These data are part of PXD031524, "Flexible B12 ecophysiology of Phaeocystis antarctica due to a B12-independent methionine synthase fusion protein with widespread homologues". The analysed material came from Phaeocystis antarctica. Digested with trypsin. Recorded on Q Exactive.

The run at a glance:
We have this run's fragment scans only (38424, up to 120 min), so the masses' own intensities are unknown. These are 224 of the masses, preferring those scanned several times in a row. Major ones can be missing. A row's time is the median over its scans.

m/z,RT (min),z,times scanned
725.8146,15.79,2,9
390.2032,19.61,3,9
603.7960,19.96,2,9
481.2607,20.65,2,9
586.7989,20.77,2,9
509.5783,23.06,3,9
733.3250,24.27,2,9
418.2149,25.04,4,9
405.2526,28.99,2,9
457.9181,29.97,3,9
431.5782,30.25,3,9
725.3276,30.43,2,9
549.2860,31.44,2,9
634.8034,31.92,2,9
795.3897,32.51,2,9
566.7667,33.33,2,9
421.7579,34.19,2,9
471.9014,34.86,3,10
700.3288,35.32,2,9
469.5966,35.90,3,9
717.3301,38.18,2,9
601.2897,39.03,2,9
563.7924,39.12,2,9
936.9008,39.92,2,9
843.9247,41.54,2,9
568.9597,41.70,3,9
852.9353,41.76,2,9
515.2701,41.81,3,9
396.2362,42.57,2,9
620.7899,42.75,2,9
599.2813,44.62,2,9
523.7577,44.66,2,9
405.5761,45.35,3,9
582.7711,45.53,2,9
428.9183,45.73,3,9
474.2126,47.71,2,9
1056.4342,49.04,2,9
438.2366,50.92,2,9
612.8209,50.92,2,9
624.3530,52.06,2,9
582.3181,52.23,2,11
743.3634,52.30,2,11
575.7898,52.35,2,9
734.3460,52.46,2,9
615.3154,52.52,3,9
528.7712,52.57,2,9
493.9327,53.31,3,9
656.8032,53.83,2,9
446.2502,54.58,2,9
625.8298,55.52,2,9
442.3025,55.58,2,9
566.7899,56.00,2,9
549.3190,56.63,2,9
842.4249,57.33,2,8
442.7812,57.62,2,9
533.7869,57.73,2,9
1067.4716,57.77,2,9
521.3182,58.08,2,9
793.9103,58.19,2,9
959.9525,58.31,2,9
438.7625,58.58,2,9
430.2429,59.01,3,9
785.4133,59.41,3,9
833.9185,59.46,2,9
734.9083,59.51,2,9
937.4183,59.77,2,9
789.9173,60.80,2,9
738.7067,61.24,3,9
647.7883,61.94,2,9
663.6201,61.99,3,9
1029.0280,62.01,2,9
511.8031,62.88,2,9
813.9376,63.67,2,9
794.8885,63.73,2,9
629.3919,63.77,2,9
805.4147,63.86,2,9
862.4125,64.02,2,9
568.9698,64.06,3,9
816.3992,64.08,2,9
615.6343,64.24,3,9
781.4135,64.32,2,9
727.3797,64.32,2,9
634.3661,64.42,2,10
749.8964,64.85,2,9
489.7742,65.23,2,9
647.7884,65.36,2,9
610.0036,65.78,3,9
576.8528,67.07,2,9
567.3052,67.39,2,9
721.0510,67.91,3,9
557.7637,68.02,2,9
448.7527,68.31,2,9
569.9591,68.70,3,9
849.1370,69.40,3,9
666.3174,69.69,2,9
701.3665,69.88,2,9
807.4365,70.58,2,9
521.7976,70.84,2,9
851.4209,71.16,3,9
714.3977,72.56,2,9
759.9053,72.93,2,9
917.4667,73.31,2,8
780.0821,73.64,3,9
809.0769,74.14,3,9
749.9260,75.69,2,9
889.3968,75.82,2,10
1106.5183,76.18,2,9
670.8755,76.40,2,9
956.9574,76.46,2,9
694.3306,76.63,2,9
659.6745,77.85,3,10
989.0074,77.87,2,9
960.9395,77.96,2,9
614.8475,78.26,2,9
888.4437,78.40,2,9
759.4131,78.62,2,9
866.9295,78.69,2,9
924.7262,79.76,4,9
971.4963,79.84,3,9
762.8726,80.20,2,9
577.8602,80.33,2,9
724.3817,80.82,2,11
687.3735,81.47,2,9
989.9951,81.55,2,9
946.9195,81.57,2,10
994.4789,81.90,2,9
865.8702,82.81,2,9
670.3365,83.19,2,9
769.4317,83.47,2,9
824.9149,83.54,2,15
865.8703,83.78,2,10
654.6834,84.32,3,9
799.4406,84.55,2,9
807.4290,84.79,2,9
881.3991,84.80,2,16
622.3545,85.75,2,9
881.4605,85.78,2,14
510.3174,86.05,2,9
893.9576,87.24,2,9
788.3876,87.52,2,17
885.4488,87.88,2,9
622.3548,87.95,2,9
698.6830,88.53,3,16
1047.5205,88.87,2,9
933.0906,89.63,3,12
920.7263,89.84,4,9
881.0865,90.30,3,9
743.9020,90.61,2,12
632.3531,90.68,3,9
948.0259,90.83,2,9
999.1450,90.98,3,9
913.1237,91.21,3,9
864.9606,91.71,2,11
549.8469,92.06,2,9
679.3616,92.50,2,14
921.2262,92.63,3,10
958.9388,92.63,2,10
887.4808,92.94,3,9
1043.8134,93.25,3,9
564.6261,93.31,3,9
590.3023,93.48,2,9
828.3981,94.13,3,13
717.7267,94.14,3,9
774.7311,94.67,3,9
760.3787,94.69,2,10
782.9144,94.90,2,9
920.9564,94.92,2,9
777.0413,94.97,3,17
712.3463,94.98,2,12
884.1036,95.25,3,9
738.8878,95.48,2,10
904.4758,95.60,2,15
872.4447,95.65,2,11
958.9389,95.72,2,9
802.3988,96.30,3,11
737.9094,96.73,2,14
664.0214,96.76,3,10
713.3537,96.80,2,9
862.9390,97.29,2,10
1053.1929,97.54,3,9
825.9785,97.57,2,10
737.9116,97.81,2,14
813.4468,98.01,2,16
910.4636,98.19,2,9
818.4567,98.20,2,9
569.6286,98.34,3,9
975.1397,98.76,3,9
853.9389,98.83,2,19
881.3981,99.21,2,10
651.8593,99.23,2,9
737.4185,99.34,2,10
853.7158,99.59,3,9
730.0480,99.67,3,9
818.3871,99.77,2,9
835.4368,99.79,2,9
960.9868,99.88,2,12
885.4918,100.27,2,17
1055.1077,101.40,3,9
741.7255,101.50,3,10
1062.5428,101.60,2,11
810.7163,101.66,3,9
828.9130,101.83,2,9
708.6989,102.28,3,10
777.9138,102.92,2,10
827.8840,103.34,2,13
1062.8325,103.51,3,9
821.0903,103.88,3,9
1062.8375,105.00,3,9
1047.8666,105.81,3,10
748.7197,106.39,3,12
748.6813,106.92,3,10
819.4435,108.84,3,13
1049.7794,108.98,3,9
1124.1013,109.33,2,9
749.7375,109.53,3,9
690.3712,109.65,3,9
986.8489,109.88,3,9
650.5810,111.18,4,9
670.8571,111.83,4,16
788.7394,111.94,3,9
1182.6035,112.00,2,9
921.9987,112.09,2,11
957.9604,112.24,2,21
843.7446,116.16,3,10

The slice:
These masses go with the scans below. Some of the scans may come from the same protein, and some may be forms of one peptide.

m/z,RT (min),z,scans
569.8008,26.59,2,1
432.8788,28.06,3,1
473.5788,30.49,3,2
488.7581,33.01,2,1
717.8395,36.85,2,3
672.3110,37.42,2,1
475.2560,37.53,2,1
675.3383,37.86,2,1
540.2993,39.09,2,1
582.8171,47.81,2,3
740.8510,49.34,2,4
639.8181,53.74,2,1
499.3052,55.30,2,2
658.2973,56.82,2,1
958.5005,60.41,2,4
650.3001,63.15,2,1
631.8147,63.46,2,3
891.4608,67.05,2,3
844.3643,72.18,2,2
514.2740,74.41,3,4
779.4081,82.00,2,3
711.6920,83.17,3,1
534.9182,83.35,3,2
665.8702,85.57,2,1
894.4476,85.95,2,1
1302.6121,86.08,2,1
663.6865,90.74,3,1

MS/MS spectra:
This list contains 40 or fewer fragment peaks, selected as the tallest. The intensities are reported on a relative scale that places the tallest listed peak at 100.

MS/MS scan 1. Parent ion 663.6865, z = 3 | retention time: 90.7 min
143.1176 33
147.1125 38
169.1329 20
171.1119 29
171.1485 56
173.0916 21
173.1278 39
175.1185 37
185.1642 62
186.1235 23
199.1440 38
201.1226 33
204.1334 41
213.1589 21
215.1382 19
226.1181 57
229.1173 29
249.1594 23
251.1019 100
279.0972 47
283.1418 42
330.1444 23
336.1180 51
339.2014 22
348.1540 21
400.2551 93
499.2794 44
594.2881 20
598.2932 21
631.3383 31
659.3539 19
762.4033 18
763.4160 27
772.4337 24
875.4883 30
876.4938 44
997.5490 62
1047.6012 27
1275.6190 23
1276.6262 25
Identified fragments: 147.1125 = y1, 204.1334 = y2, 400.2551 = y4, 659.3539 = y6, 772.4337 = y7, 997.5490 = y9, 499.2794 = y9^2+, 199.1440 = b2, 186.1235 = y2-18, 171.1485 = a2, 330.1444 = int. PSY-18, 339.2014 = int. PQL, 348.1540 = int. PSY
Top hit: VVIADPSYFPQLC[Carbamidomethyl]VPVGK
Conf.: probable, 90%
Protein: Rab GDP dissociation inhibitor (PANT1444_LOCUS17475, A0A7S0HWU8)

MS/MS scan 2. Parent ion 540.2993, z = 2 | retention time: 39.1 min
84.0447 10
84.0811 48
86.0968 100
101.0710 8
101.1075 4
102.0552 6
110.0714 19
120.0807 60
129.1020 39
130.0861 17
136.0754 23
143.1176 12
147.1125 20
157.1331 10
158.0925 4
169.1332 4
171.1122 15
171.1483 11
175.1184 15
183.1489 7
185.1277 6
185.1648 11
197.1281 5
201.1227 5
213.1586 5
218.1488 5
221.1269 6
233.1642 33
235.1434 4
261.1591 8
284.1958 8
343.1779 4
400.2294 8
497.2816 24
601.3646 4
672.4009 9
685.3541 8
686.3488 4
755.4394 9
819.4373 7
Identified fragments: 147.1125 = y1, 601.3646 = y6, 672.4009 = y7, 819.4373 = y8, 261.1591 = b2, 129.1020 = y1-18, 130.0861 = y1-17, 755.4394 = y8-64, 233.1642 = a2, 185.1648 = int. LV-28, 213.1586 = int. LV, 84.0447 = Q-17 immonium, 84.0811 = K-17 immonium, 86.0968 = L/I immonium, 101.0710 = Q immonium, 101.1075 = K immonium, 120.0807 = F immonium
Top hit: FIM[Oxidation]AGGQLVK
Conf.: probable, 90%
Protein: Rab GDP dissociation inhibitor (PANT1444_LOCUS17475, A0A7S0HWU8)

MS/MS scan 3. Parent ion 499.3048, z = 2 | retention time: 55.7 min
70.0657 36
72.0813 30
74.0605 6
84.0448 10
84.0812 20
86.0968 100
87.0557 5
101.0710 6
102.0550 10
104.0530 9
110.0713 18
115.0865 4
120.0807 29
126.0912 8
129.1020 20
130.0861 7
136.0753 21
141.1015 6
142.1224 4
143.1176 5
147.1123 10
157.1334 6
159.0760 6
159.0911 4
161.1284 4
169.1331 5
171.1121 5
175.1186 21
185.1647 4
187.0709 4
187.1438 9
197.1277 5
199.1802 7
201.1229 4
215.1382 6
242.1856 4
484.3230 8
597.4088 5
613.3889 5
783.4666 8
Identified fragments: 175.1186 = y1, 484.3230 = y4, 597.4088 = y5, 783.4666 = y7, 215.1382 = b2, 197.1277 = b2-18, 187.1438 = a2, 159.0760 = int. TG, 187.0709 = int. GE, 70.0657 = P immonium, 72.0813 = V immonium, 74.0605 = T immonium, 84.0448 = E-18 immonium, 86.0968 = L/I immonium, 102.0550 = E immonium
Top hit: LTGELPVLR
Conf.: confident, 98%
Protein: Methyltransferase FkbM domain-containing protein (PANT1444_LOCUS6703, A0A7S0HGI2)

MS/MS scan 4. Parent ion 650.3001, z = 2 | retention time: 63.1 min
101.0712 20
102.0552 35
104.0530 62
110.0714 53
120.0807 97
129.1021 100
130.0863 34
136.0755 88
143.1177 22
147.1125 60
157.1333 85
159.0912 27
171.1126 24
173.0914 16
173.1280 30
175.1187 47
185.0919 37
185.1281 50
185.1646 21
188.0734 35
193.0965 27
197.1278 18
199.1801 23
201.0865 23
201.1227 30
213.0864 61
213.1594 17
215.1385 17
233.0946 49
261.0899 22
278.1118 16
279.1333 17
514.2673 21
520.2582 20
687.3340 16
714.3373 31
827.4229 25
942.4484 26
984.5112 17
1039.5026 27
Identified fragments: 147.1125 = y1, 514.2673 = y4, 714.3373 = y6, 827.4229 = y7, 942.4484 = y8, 1039.5026 = y9, 520.2582 = y9^2+, 261.0899 = b2, 129.1021 = y1-18, 130.0863 = y1-17, 233.0946 = a2, 102.0552 = E immonium, 104.0530 = M immonium, 120.0807 = F immonium, 136.0755 = Y immonium
Top hit: MEPDIAEYGFK
Conf.: confident, 99%
Protein: NAD-dependent epimerase/dehydratase domain-containing protein (PANT1444_LOCUS6336, A0A7S0ECJ3)

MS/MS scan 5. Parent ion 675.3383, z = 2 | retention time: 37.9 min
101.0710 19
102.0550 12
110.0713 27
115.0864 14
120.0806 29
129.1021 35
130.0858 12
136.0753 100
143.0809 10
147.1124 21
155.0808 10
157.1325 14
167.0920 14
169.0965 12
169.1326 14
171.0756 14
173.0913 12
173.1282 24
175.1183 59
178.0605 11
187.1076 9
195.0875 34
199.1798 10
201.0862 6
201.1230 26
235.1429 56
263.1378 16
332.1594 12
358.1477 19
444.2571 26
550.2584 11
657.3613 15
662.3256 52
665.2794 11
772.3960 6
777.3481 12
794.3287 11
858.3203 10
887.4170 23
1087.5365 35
Identified fragments: 175.1183 = y1, 444.2571 = y4, 657.3613 = y6, 772.3960 = y7, 887.4170 = y8, 1087.5365 = y10, 263.1378 = b2, 332.1594 = b3-18, 235.1429 = a2, 155.0808 = int. AT-18, 169.0965 = int. PA, 173.0913 = int. AT, 173.1282 = int. SI-28, 187.1076 = int. VS, 201.1230 = int. SI, 136.0753 = Y immonium
Top hit: YVSIDDNVPATR
Conf.: confident, 99%
Protein: Enoyl reductase (ER) domain-containing protein (PANT1444_LOCUS5009, A0A7S0HHA5)

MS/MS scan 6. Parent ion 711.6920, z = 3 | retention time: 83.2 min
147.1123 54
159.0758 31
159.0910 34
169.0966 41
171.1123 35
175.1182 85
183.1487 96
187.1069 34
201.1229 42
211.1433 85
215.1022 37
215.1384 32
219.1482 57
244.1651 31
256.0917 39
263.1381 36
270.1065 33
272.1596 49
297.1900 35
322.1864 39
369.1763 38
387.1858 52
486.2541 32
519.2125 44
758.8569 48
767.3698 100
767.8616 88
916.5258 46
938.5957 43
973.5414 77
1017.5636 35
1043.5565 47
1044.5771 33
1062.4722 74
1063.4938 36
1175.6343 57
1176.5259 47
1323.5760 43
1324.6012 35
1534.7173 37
Identified fragments: no assignments
Top hit: unidentified

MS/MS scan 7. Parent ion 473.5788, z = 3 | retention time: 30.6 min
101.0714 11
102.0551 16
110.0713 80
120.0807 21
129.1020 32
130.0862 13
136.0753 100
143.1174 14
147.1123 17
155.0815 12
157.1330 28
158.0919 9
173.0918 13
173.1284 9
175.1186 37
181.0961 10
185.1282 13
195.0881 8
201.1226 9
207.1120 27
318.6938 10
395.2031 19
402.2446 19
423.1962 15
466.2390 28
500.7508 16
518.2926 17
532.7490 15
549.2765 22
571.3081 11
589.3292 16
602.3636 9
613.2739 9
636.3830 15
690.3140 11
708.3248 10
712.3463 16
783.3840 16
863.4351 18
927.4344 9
Identified fragments: 175.1186 = y1, 402.2446 = y3, 549.2765 = y4, 712.3463 = y5, 927.4344 = y8, 532.7490 = y9^2+, 185.1282 = b2, 158.0919 = y1-17, 863.4351 = y8-64, 500.7508 = y9-64^2+, 157.1330 = a2, 195.0881 = int. HG, 110.0713 = H immonium, 136.0753 = Y immonium
Top hit: LAAVHGGTYM[Oxidation]LNR
Conf.: confident, 99%
Protein: Rab GDP dissociation inhibitor (PANT1444_LOCUS17475, A0A7S0HWU8)

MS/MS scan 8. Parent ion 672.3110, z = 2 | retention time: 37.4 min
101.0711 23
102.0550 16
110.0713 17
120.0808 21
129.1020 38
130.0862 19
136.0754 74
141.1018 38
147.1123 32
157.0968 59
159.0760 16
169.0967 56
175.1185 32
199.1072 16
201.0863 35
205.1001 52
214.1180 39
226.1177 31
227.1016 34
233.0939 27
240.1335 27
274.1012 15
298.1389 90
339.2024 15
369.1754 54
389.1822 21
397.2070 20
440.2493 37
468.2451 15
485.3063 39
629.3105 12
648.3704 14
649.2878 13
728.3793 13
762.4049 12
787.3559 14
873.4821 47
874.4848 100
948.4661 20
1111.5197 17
Identified fragments: 147.1123 = y1, 762.4049 = y8, 948.4661 = y10, 1111.5197 = y11, 233.0939 = b2, 129.1020 = y1-18, 130.0862 = y1-17, 205.1001 = a2, 102.0550 = E immonium, 136.0754 = Y immonium
Top hit: TMYGELGDASATK
Conf.: probable, 90%
Protein: Splicing factor SF3a60 binding domain-containing protein (PANT1444_LOCUS19899, A0A7S0NEV1)

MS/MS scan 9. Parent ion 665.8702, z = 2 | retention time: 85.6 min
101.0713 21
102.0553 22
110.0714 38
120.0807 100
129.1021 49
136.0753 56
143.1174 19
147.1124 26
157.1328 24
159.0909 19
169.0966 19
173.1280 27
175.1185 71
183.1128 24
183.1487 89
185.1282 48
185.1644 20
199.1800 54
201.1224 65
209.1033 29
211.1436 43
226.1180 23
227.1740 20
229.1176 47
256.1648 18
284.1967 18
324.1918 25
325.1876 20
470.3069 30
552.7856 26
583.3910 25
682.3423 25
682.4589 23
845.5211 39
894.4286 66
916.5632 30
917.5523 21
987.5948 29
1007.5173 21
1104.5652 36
Identified fragments: 175.1185 = y1, 894.4286 = y7, 1007.5173 = y8, 1104.5652 = y9, 552.7856 = y9^2+, 227.1740 = b2, 199.1800 = a2, 325.1876 = int. PLN, 102.0553 = E immonium, 120.0807 = F immonium
Top hit: LLPLNFEESLR
Conf.: likely, 75%
Protein: NAD-dependent epimerase/dehydratase domain-containing protein (PANT1444_LOCUS6336, A0A7S0ECJ3), if the peptide is right

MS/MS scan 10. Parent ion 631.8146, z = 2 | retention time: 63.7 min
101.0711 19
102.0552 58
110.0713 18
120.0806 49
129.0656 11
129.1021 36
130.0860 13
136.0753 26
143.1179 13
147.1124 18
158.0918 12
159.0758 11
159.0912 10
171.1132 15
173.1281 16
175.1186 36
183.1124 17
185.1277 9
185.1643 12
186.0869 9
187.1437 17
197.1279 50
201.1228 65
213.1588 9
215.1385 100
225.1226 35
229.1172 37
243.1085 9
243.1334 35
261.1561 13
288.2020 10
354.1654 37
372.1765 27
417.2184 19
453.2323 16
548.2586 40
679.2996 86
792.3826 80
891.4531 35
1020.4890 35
Identified fragments: 175.1186 = y1, 417.2184 = y3, 548.2586 = y4, 679.2996 = y5, 792.3826 = y6, 891.4531 = y7, 1020.4890 = y8, 243.1334 = b2, 372.1765 = b3, 158.0918 = y1-17, 225.1226 = b2-18, 354.1654 = b3-18, 453.2323 = b4-18, 102.0552 = a1, 215.1385 = a2, 185.1643 = int. VL-28, 201.1228 = int. EV-28, 213.1588 = int. VL, 229.1172 = int. EV, 243.1085 = int. QN, 101.0711 = Q immonium
Top hit: ELEVLMMQNR
Conf.: confident, 99%
Protein: Ribosomal protein L32 (PANT1444_LOCUS13770, A0A7S0EVQ0)

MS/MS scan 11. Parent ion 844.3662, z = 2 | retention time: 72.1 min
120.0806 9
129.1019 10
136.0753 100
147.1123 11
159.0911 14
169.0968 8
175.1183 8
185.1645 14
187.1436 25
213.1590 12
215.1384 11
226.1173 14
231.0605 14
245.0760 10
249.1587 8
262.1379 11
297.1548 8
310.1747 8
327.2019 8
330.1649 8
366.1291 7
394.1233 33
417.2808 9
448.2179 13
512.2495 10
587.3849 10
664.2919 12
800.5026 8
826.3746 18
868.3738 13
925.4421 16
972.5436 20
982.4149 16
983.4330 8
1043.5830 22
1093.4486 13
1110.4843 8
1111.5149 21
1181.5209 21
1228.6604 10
Identified fragments: 147.1123 = y1, 262.1379 = y2, 448.2179 = y3, 664.2919 = y5, 868.3738 = y7, 982.4149 = y8, 1110.4843 = y9, 1181.5209 = y10, 231.0605 = b2, 394.1233 = b3, 129.1019 = y1-18, 1093.4486 = b10-18, 366.1291 = a3, 120.0806 = F immonium, 136.0753 = Y immonium, 159.0911 = W immonium
Top hit: DDYLAQNGFSEWDK
Conf.: confident, 99%
Protein: H(+)-transporting two-sector ATPase (PANT1444_LOCUS12218, A0A7S0HS40)
Likely also present: VLNSYWVAQDAMYK, charge 2, m/z 844.41; its peaks: 213.1590 = b2, 310.1747 = y2, 327.2019 = b3, 512.2495 = y4, 826.3746 = y7, 925.4421 = y8, 1111.5149 = y9

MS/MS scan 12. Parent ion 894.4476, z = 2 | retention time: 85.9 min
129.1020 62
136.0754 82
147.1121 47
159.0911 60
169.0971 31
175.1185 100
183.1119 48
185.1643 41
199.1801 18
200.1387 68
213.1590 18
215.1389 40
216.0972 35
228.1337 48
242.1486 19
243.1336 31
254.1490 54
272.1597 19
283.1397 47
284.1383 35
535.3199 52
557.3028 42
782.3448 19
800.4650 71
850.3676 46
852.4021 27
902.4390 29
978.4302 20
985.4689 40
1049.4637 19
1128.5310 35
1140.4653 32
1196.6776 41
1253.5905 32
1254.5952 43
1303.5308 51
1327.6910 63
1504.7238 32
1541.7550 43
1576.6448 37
Identified fragments: no assignments
Top hit: unidentified

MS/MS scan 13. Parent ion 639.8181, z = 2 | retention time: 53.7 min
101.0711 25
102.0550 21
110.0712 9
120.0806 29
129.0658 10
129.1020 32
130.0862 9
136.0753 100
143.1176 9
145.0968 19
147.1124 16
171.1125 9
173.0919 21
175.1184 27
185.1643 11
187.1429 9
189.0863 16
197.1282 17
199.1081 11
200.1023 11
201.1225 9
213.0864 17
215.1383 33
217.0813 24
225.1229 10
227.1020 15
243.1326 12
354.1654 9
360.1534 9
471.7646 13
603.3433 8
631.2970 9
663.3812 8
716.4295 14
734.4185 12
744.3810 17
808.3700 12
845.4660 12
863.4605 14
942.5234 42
Identified fragments: 175.1184 = y1, 808.3700 = y6, 243.1326 = b2, 744.3810 = y6-64, 225.1229 = b2-18, 354.1654 = b3-18, 102.0550 = a1, 215.1383 = a2, 631.2970 = prec-17^2+, 101.0711 = Q immonium
Top hit: ELEVLM[Oxidation]MQNR
Conf.: possible, 50%
Next best: ELEVLMM[Oxidation]QNR - possible, 40%
Protein: Ribosomal protein L32 (PANT1444_LOCUS13770, A0A7S0EVQ0)

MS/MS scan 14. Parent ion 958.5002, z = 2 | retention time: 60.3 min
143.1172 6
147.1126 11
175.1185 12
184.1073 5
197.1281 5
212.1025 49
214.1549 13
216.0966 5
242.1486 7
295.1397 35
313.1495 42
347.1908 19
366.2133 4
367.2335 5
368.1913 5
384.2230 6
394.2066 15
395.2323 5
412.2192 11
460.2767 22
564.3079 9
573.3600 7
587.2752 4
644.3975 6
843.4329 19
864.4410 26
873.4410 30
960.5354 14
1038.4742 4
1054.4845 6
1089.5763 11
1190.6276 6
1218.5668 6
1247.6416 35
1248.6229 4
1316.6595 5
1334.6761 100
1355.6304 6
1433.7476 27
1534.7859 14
Identified fragments: 147.1126 = y1, 347.1908 = y3, 460.2767 = y4, 573.3600 = y5, 644.3975 = y6, 960.5354 = y9, 1089.5763 = y10, 1190.6276 = y11, 1247.6416 = y12, 1334.6761 = y13, 1433.7476 = y14, 1534.7859 = y15, 873.4410 = y17^2+, 1316.6595 = y13-18, 864.4410 = y17-18^2+, 564.3079 = b6-18, 143.1172 = a2, 184.1073 = int. PN-28, 212.1025 = int. PN, 216.0966 = int. NT, 295.1397 = int. PNT-18, 313.1495 = int. PNT, 412.2192 = int. PNTV
Top hit: GLPNTVSGTESTQALLAEK
Conf.: confident, 99%
Protein: Glutamine synthetase C-terminal domain-containing protein (PANT1444_LOCUS18541, A0A7S0HZD1)

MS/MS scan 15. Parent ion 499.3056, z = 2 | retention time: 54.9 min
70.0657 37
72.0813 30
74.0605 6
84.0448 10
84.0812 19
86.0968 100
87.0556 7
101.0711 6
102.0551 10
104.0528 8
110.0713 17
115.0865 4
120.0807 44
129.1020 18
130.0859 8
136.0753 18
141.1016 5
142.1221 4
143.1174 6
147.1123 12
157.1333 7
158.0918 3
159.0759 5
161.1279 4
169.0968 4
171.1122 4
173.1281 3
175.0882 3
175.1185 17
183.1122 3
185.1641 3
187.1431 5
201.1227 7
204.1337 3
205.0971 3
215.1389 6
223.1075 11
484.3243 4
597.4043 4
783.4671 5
Same precursor as scan 3. The peaks in common include that scan's b2, y1, y4, y5 and y7.
Identified fragments: 175.1185 = y1, 484.3243 = y4, 597.4043 = y5, 783.4671 = y7, 215.1389 = b2, 158.0918 = y1-17, 187.1431 = a2, 159.0759 = int. TG, 70.0657 = P immonium, 72.0813 = V immonium, 74.0605 = T immonium, 84.0448 = E-18 immonium, 86.0968 = L/I immonium, 102.0551 = E immonium
Top hit: LTGELPVLR
Conf.: confident, 98%
Protein: Methyltransferase FkbM domain-containing protein (PANT1444_LOCUS6703, A0A7S0HGI2)

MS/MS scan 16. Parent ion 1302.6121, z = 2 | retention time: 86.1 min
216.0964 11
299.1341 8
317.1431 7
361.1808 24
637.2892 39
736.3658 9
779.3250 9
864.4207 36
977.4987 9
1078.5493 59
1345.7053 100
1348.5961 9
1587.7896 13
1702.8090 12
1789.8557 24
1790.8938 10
Identified fragments: 361.1808 = y3, 637.2892 = y5, 736.3658 = y6, 864.4207 = y7, 977.4987 = y8, 1078.5493 = y9, 1345.7053 = y12, 1587.7896 = y14, 1702.8090 = y15, 1789.8557 = y16, 216.0964 = b2, 317.1431 = b3, 299.1341 = b3-18
Top hit: SQTFSTYSDNQPAVTIQVFEGER
Conf.: confident, 99%
Protein: Heat shock protein 70 (PANT1444_LOCUS8553, A0A7S0HIU1)

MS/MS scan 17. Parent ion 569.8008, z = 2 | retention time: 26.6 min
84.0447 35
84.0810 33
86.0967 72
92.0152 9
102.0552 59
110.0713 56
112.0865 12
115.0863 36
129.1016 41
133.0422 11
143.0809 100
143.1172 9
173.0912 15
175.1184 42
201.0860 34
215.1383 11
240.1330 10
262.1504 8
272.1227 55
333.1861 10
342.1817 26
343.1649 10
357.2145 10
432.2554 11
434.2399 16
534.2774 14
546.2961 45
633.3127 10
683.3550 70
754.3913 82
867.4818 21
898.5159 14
Identified fragments: 175.1184 = y1, 333.1861 = y3, 432.2554 = y4, 546.2961 = y5, 683.3550 = y6, 342.1817 = y6^2+, 754.3913 = y7, 867.4818 = y8, 434.2399 = y8^2+, 534.2774 = y10^2+, 143.0809 = b2, 272.1227 = b3, 115.0863 = a2, 173.0912 = int. AE-28, 201.0860 = int. AE, 84.0447 = E-18 immonium, 86.0967 = L/I immonium, 102.0552 = E immonium, 110.0713 = H immonium, 112.0865 = R-17 immonium
Top hit: AAEIAHNVSAR
Conf.: confident, 99%
Protein: Ribosomal protein L32 (PANT1444_LOCUS13770, A0A7S0EVQ0)

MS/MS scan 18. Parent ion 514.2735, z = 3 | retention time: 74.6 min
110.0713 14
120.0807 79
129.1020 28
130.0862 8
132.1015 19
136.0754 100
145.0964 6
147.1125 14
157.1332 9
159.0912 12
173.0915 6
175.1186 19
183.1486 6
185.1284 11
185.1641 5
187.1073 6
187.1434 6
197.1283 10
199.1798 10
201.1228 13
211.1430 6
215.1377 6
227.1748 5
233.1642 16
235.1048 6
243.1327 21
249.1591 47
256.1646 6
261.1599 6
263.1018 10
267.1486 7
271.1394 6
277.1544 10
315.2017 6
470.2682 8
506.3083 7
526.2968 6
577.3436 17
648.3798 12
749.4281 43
Identified fragments: 147.1125 = y1, 315.2017 = y3, 261.1599 = b2, 129.1020 = y1-18, 130.0862 = y1-17, 201.1228 = y2-17, 233.1642 = a2, 120.0807 = F immonium
Top hit: IFFDVTDLM[Oxidation]KPAK
Conf.: probable, 90%
Protein: Rab GDP dissociation inhibitor (PANT1444_LOCUS17475, A0A7S0HWU8)

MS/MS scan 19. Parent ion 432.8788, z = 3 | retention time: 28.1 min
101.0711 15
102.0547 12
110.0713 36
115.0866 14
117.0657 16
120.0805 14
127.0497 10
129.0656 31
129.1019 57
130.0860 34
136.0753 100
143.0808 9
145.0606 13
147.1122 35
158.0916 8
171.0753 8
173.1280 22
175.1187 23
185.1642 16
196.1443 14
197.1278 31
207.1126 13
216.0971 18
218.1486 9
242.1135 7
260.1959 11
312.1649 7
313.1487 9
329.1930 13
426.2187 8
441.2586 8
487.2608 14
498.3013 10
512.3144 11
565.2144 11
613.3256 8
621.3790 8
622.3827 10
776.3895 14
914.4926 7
Identified fragments: 147.1122 = y1, 260.1959 = y2, 498.3013 = y4, 613.3256 = y5, 776.3895 = y6, 216.0971 = b2, 129.1019 = y1-18, 130.0860 = y1-17, 110.0713 = H immonium, 136.0753 = Y immonium
Top hit: TNAAYYDTHLK
Conf.: confident, 99%
Protein: NAD-dependent epimerase/dehydratase domain-containing protein (PANT1444_LOCUS6336, A0A7S0ECJ3)

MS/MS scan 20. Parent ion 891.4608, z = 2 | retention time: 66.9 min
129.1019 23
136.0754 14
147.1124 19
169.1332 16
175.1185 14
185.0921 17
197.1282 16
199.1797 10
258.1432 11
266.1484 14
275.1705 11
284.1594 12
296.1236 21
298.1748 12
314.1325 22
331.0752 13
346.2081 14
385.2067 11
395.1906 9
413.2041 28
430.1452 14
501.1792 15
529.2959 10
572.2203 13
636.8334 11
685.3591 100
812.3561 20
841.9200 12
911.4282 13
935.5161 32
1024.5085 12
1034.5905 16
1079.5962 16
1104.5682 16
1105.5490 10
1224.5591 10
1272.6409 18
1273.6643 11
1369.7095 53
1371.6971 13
Identified fragments: 147.1124 = y1, 275.1705 = y2, 346.2081 = y3, 1104.5682 = y10, 636.8334 = y12^2+, 1369.7095 = y13, 685.3591 = y13^2+, 841.9200 = y16^2+, 197.1282 = b2, 284.1594 = b3, 413.2041 = b4, 1224.5591 = b12, 129.1019 = y1-18, 258.1432 = y2-17, 266.1484 = b3-18, 395.1906 = b4-18, 169.1332 = a2, 385.2067 = a4, 185.0921 = int. PS, 296.1236 = int. PSE-18, 314.1325 = int. PSE
Top hit: VPSEPPAGC[Carbamidomethyl]LTDVLAQK
Conf.: confident, 99%
Protein: Uncharacterized protein (PANT1444_LOCUS11537, A0A7S0HMM6)

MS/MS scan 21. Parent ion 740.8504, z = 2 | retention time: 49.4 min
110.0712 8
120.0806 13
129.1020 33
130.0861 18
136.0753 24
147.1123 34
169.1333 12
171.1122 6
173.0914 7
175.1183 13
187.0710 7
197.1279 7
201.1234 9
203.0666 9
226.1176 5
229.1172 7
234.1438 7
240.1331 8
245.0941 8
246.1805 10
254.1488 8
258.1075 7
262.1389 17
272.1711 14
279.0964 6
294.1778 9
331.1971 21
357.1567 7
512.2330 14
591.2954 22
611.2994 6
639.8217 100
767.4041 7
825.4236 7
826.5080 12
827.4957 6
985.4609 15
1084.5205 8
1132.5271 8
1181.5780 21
Identified fragments: 147.1123 = y1, 262.1389 = y2, 512.2330 = y4, 611.2994 = y5, 985.4609 = y8, 1084.5205 = y9, 1181.5780 = y10, 591.2954 = y10^2+, 639.8217 = y11^2+, 203.0666 = b2, 129.1020 = y1-18, 130.0861 = y1-17, 169.1333 = int. PV-28, 197.1279 = int. PV, 279.0964 = int. YD, 294.1778 = int. PPV, 357.1567 = int. PVC[Carbamidomethyl], 136.0753 = Y immonium
Top hit: SDPPVC[Carbamidomethyl]TIVSYDK
Conf.: confident, 99%
Protein: Translation initiation factor IF-3 (PANT1444_LOCUS15482, A0A7S0F4E2)

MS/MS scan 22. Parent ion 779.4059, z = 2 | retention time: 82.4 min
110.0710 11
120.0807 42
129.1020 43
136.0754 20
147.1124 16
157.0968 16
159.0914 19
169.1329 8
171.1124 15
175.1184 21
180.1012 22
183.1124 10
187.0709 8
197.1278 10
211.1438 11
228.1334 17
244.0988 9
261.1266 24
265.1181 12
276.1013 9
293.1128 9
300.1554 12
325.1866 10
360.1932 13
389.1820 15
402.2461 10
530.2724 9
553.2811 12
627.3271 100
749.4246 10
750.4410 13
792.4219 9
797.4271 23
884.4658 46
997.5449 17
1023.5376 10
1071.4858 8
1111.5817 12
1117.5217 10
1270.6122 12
Identified fragments: 530.2724 = y4, 627.3271 = y5, 797.4271 = y7, 884.4658 = y8, 997.5449 = y9, 1111.5817 = y10, 171.1124 = b2, 300.1554 = b3, 120.0807 = F immonium
Top hit: LGEFNLSGIPPM[Oxidation]PR[Methyl]
Conf.: possible, 60%
Protein: Heat shock protein 70 (PANT1444_LOCUS8553, A0A7S0HIU1), if the peptide is right

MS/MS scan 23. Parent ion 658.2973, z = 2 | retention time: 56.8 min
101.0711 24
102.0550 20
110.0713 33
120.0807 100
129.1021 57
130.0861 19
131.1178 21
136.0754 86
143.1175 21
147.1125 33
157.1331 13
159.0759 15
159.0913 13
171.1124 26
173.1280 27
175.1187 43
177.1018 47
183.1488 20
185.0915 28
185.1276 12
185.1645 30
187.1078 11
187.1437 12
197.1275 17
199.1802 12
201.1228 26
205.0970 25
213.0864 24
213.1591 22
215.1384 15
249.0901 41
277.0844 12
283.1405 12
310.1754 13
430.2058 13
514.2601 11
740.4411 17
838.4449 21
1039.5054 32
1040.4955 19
Against scan 4, this peptide measures about 15.99 Da heavier. Recurring here: scan 4's y1, y4 and y9. Moved by the same mass: that scan's b2 to 277.0844.
Identified fragments: 147.1125 = y1, 514.2601 = y4, 1039.5054 = y9, 277.0844 = b2, 129.1021 = y1-18, 130.0861 = y1-17, 213.0864 = b2-64, 249.0901 = a2, 102.0550 = E immonium, 120.0807 = F immonium, 136.0754 = Y immonium
Top hit: M[Oxidation]EPDIAEYGFK
Conf.: probable, 90%
Protein: NAD-dependent epimerase/dehydratase domain-containing protein (PANT1444_LOCUS6336, A0A7S0ECJ3)

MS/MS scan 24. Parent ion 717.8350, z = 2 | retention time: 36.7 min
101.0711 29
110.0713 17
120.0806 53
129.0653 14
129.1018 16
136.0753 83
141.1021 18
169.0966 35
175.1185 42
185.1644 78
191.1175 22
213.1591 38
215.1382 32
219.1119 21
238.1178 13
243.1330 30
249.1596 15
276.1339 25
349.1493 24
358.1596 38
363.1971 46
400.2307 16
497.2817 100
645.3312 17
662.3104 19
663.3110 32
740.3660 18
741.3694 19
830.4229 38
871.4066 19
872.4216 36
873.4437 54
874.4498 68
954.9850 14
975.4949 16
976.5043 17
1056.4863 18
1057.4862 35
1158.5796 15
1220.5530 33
Identified fragments: 830.4229 = y8, 219.1119 = b2, 276.1339 = b3, 129.1018 = y1-18, 191.1175 = a2, 120.0806 = F immonium
Top hit: FAGAEEPSEAELGK
Conf.: possible, 60%
Protein: Rab GDP dissociation inhibitor (PANT1444_LOCUS17475, A0A7S0HWU8), if the peptide is right

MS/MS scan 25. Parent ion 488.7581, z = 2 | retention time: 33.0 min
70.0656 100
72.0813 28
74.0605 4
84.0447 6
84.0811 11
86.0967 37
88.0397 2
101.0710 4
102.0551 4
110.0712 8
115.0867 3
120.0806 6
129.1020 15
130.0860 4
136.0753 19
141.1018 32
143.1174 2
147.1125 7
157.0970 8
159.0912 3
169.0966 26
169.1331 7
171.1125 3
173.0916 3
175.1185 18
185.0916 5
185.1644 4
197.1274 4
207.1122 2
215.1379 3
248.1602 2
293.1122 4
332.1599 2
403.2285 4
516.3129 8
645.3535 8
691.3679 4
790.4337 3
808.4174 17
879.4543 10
Identified fragments: 175.1185 = y1, 403.2285 = y3, 516.3129 = y4, 645.3535 = y5, 808.4174 = y6, 879.4543 = y7, 169.0966 = b2, 332.1599 = b3, 141.1018 = a2, 293.1122 = int. YE, 70.0656 = P immonium, 72.0813 = V immonium, 84.0447 = E-18 immonium, 86.0967 = L/I immonium, 102.0551 = E immonium, 136.0753 = Y immonium
Top hit: PAYEIVER
Conf.: confident, 99%
Protein: Rab GDP dissociation inhibitor (PANT1444_LOCUS17475, A0A7S0HWU8)

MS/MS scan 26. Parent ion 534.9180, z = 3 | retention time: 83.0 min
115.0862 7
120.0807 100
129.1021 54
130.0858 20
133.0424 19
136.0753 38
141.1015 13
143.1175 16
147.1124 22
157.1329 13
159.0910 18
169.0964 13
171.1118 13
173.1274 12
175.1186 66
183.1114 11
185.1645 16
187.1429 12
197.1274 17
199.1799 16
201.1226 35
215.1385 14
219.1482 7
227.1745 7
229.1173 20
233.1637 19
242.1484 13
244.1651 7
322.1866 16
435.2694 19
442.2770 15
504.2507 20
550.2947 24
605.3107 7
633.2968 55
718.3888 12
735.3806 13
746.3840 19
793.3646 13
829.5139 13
Identified fragments: 175.1186 = y1, 322.1866 = y2, 435.2694 = y3, 550.2947 = y4, 504.2507 = b4, 633.2968 = b5, 746.3840 = b6, 793.3646 = y6-64, 718.3888 = a6, 120.0807 = F immonium, 133.0424 = C(cam) immonium
Top hit: ARFEELC[Carbamidomethyl]M[Oxidation]DLFR
Conf.: confident, 99%
Protein: Heat shock protein 70 (PANT1444_LOCUS8553, A0A7S0HIU1)

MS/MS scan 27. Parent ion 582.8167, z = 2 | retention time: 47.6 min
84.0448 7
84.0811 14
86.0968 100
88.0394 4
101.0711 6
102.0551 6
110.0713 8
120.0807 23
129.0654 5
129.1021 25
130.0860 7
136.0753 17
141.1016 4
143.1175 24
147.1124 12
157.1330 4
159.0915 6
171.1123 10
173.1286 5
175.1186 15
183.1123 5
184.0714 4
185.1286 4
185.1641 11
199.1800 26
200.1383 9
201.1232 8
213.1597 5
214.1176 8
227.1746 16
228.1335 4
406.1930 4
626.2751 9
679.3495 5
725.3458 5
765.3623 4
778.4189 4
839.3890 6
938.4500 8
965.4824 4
Identified fragments: 147.1124 = y1, 406.1930 = y4, 626.2751 = y6, 725.3458 = y7, 839.3890 = y8, 938.4500 = y9, 227.1746 = b2, 129.1021 = y1-18, 130.0860 = y1-17, 199.1800 = a2, 185.1641 = int. LV-28, 213.1597 = int. LV, 214.1176 = int. VN, 84.0811 = K-17 immonium, 86.0968 = L/I immonium, 88.0394 = D immonium, 136.0753 = Y immonium
Top hit: LLVNVGYGSDK
Conf.: confident, 99%
Protein: Ribosomal protein L32 (PANT1444_LOCUS13770, A0A7S0EVQ0)

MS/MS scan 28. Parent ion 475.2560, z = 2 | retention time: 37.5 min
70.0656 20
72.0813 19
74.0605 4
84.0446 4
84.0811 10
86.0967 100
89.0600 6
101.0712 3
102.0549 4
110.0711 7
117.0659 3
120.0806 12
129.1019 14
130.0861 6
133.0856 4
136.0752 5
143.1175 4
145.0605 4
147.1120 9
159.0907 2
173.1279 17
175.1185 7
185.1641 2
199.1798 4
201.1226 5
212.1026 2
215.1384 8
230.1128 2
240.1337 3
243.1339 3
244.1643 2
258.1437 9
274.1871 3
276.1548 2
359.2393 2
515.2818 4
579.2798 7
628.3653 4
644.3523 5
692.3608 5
Identified fragments: 147.1120 = y1, 276.1548 = y2, 579.2798 = y5, 692.3608 = y6, 145.0605 = b2, 258.1437 = b3, 129.1019 = y1-18, 130.0861 = y1-17, 515.2818 = y5-64, 628.3653 = y6-64, 240.1337 = b3-18, 117.0659 = a2, 72.0813 = V immonium, 84.0446 = E-18 immonium, 84.0811 = K-17 immonium, 86.0967 = L/I immonium, 102.0549 = E immonium
Top hit: SGLLGM[Oxidation]VEK
Conf.: confident, 99%
Protein: Rab GDP dissociation inhibitor (PANT1444_LOCUS17475, A0A7S0HWU8)

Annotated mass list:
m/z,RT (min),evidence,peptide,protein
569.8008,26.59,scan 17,AAEIAHNVSAR,Ribosomal protein L32 (A0A7S0EVQ0)
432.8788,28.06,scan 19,TNAAYYDTHLK,NAD-dependent epimerase/dehydratase domain-containing protein (A0A7S0ECJ3)
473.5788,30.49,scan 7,LAAVHGGTYM[Oxidation]LNR,Rab GDP dissociation inhibitor (A0A7S0HWU8)
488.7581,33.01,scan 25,PAYEIVER,Rab GDP dissociation inhibitor (A0A7S0HWU8)
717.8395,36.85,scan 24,FAGAEEPSEAELGK (uncertain),"Rab GDP dissociation inhibitor (A0A7S0HWU8), if the peptide is right"
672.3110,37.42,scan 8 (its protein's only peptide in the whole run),TMYGELGDASATK,Splicing factor SF3a60 binding domain-containing protein (A0A7S0NEV1) (rests on one peptide)
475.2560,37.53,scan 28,SGLLGM[Oxidation]VEK,Rab GDP dissociation inhibitor (A0A7S0HWU8)
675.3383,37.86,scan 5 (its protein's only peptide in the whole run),YVSIDDNVPATR,Enoyl reductase (ER) domain-containing protein (A0A7S0HHA5) (rests on one peptide)
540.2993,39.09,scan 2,FIM[Oxidation]AGGQLVK,Rab GDP dissociation inhibitor (A0A7S0HWU8)
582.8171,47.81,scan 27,LLVNVGYGSDK,Ribosomal protein L32 (A0A7S0EVQ0)
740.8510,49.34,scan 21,SDPPVC[Carbamidomethyl]TIVSYDK,Translation initiation factor IF-3 (A0A7S0F4E2)
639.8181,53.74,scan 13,ELEVLM[Oxidation]MQNR (site uncertain),Ribosomal protein L32 (A0A7S0EVQ0)
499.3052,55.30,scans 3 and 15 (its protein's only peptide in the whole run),LTGELPVLR,Methyltransferase FkbM domain-containing protein (A0A7S0HGI2) (rests on one peptide)
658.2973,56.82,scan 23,M[Oxidation]EPDIAEYGFK,NAD-dependent epimerase/dehydratase domain-containing protein (A0A7S0ECJ3)
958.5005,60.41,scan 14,GLPNTVSGTESTQALLAEK,Glutamine synthetase C-terminal domain-containing protein (A0A7S0HZD1)
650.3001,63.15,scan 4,MEPDIAEYGFK,NAD-dependent epimerase/dehydratase domain-containing protein (A0A7S0ECJ3)
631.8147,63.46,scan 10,ELEVLMMQNR,Ribosomal protein L32 (A0A7S0EVQ0)
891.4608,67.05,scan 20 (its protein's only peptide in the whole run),VPSEPPAGC[Carbamidomethyl]LTDVLAQK,Uncharacterized protein (A0A7S0HMM6) (rests on one peptide)
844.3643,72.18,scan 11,DDYLAQNGFSEWDK,H(+)-transporting two-sector ATPase (A0A7S0HS40)
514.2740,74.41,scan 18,IFFDVTDLM[Oxidation]KPAK,Rab GDP dissociation inhibitor (A0A7S0HWU8)
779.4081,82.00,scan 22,LGEFNLSGIPPM[Oxidation]PR[Methyl] (uncertain),"Heat shock protein 70 (A0A7S0HIU1), if the peptide is right"
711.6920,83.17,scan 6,not assigned,-
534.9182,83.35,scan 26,ARFEELC[Carbamidomethyl]M[Oxidation]DLFR,Heat shock protein 70 (A0A7S0HIU1)
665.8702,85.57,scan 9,LLPLNFEESLR (uncertain),"NAD-dependent epimerase/dehydratase domain-containing protein (A0A7S0ECJ3), if the peptide is right"
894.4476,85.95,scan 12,not assigned,-
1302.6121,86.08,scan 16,SQTFSTYSDNQPAVTIQVFEGER,Heat shock protein 70 (A0A7S0HIU1)
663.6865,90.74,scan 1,VVIADPSYFPQLC[Carbamidomethyl]VPVGK,Rab GDP dissociation inhibitor (A0A7S0HWU8)

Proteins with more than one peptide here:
- Scans 1, 2, 7, 18, 25 and 28: 6 peptides of Rab GDP dissociation inhibitor (PANT1444_LOCUS17475, A0A7S0HWU8). These scans cover residues 87-96, 140-148, 220-227, 262-274, 310-327 and 418-430 of its 476 residues. Scan 24 may belong here too.
- Scans 4, 19 and 23: 2 peptides of NAD-dependent epimerase/dehydratase domain-containing protein (PANT1444_LOCUS6336, A0A7S0ECJ3). These scans cover residues 246-256 and 283-293 of its 779 residues. Scan 9 may belong here too.
- Scans 10, 13, 17 and 27: 3 peptides of Ribosomal protein L32 (PANT1444_LOCUS13770, A0A7S0EVQ0). These scans cover residues 52-62, 82-91 and 94-104 of its 133 residues.
- Scans 16 and 26: 2 peptides of Heat shock protein 70 (PANT1444_LOCUS8553, A0A7S0HIU1). These scans cover residues 17-28 and 142-164 of its 223 residues. Scan 22 may belong here too.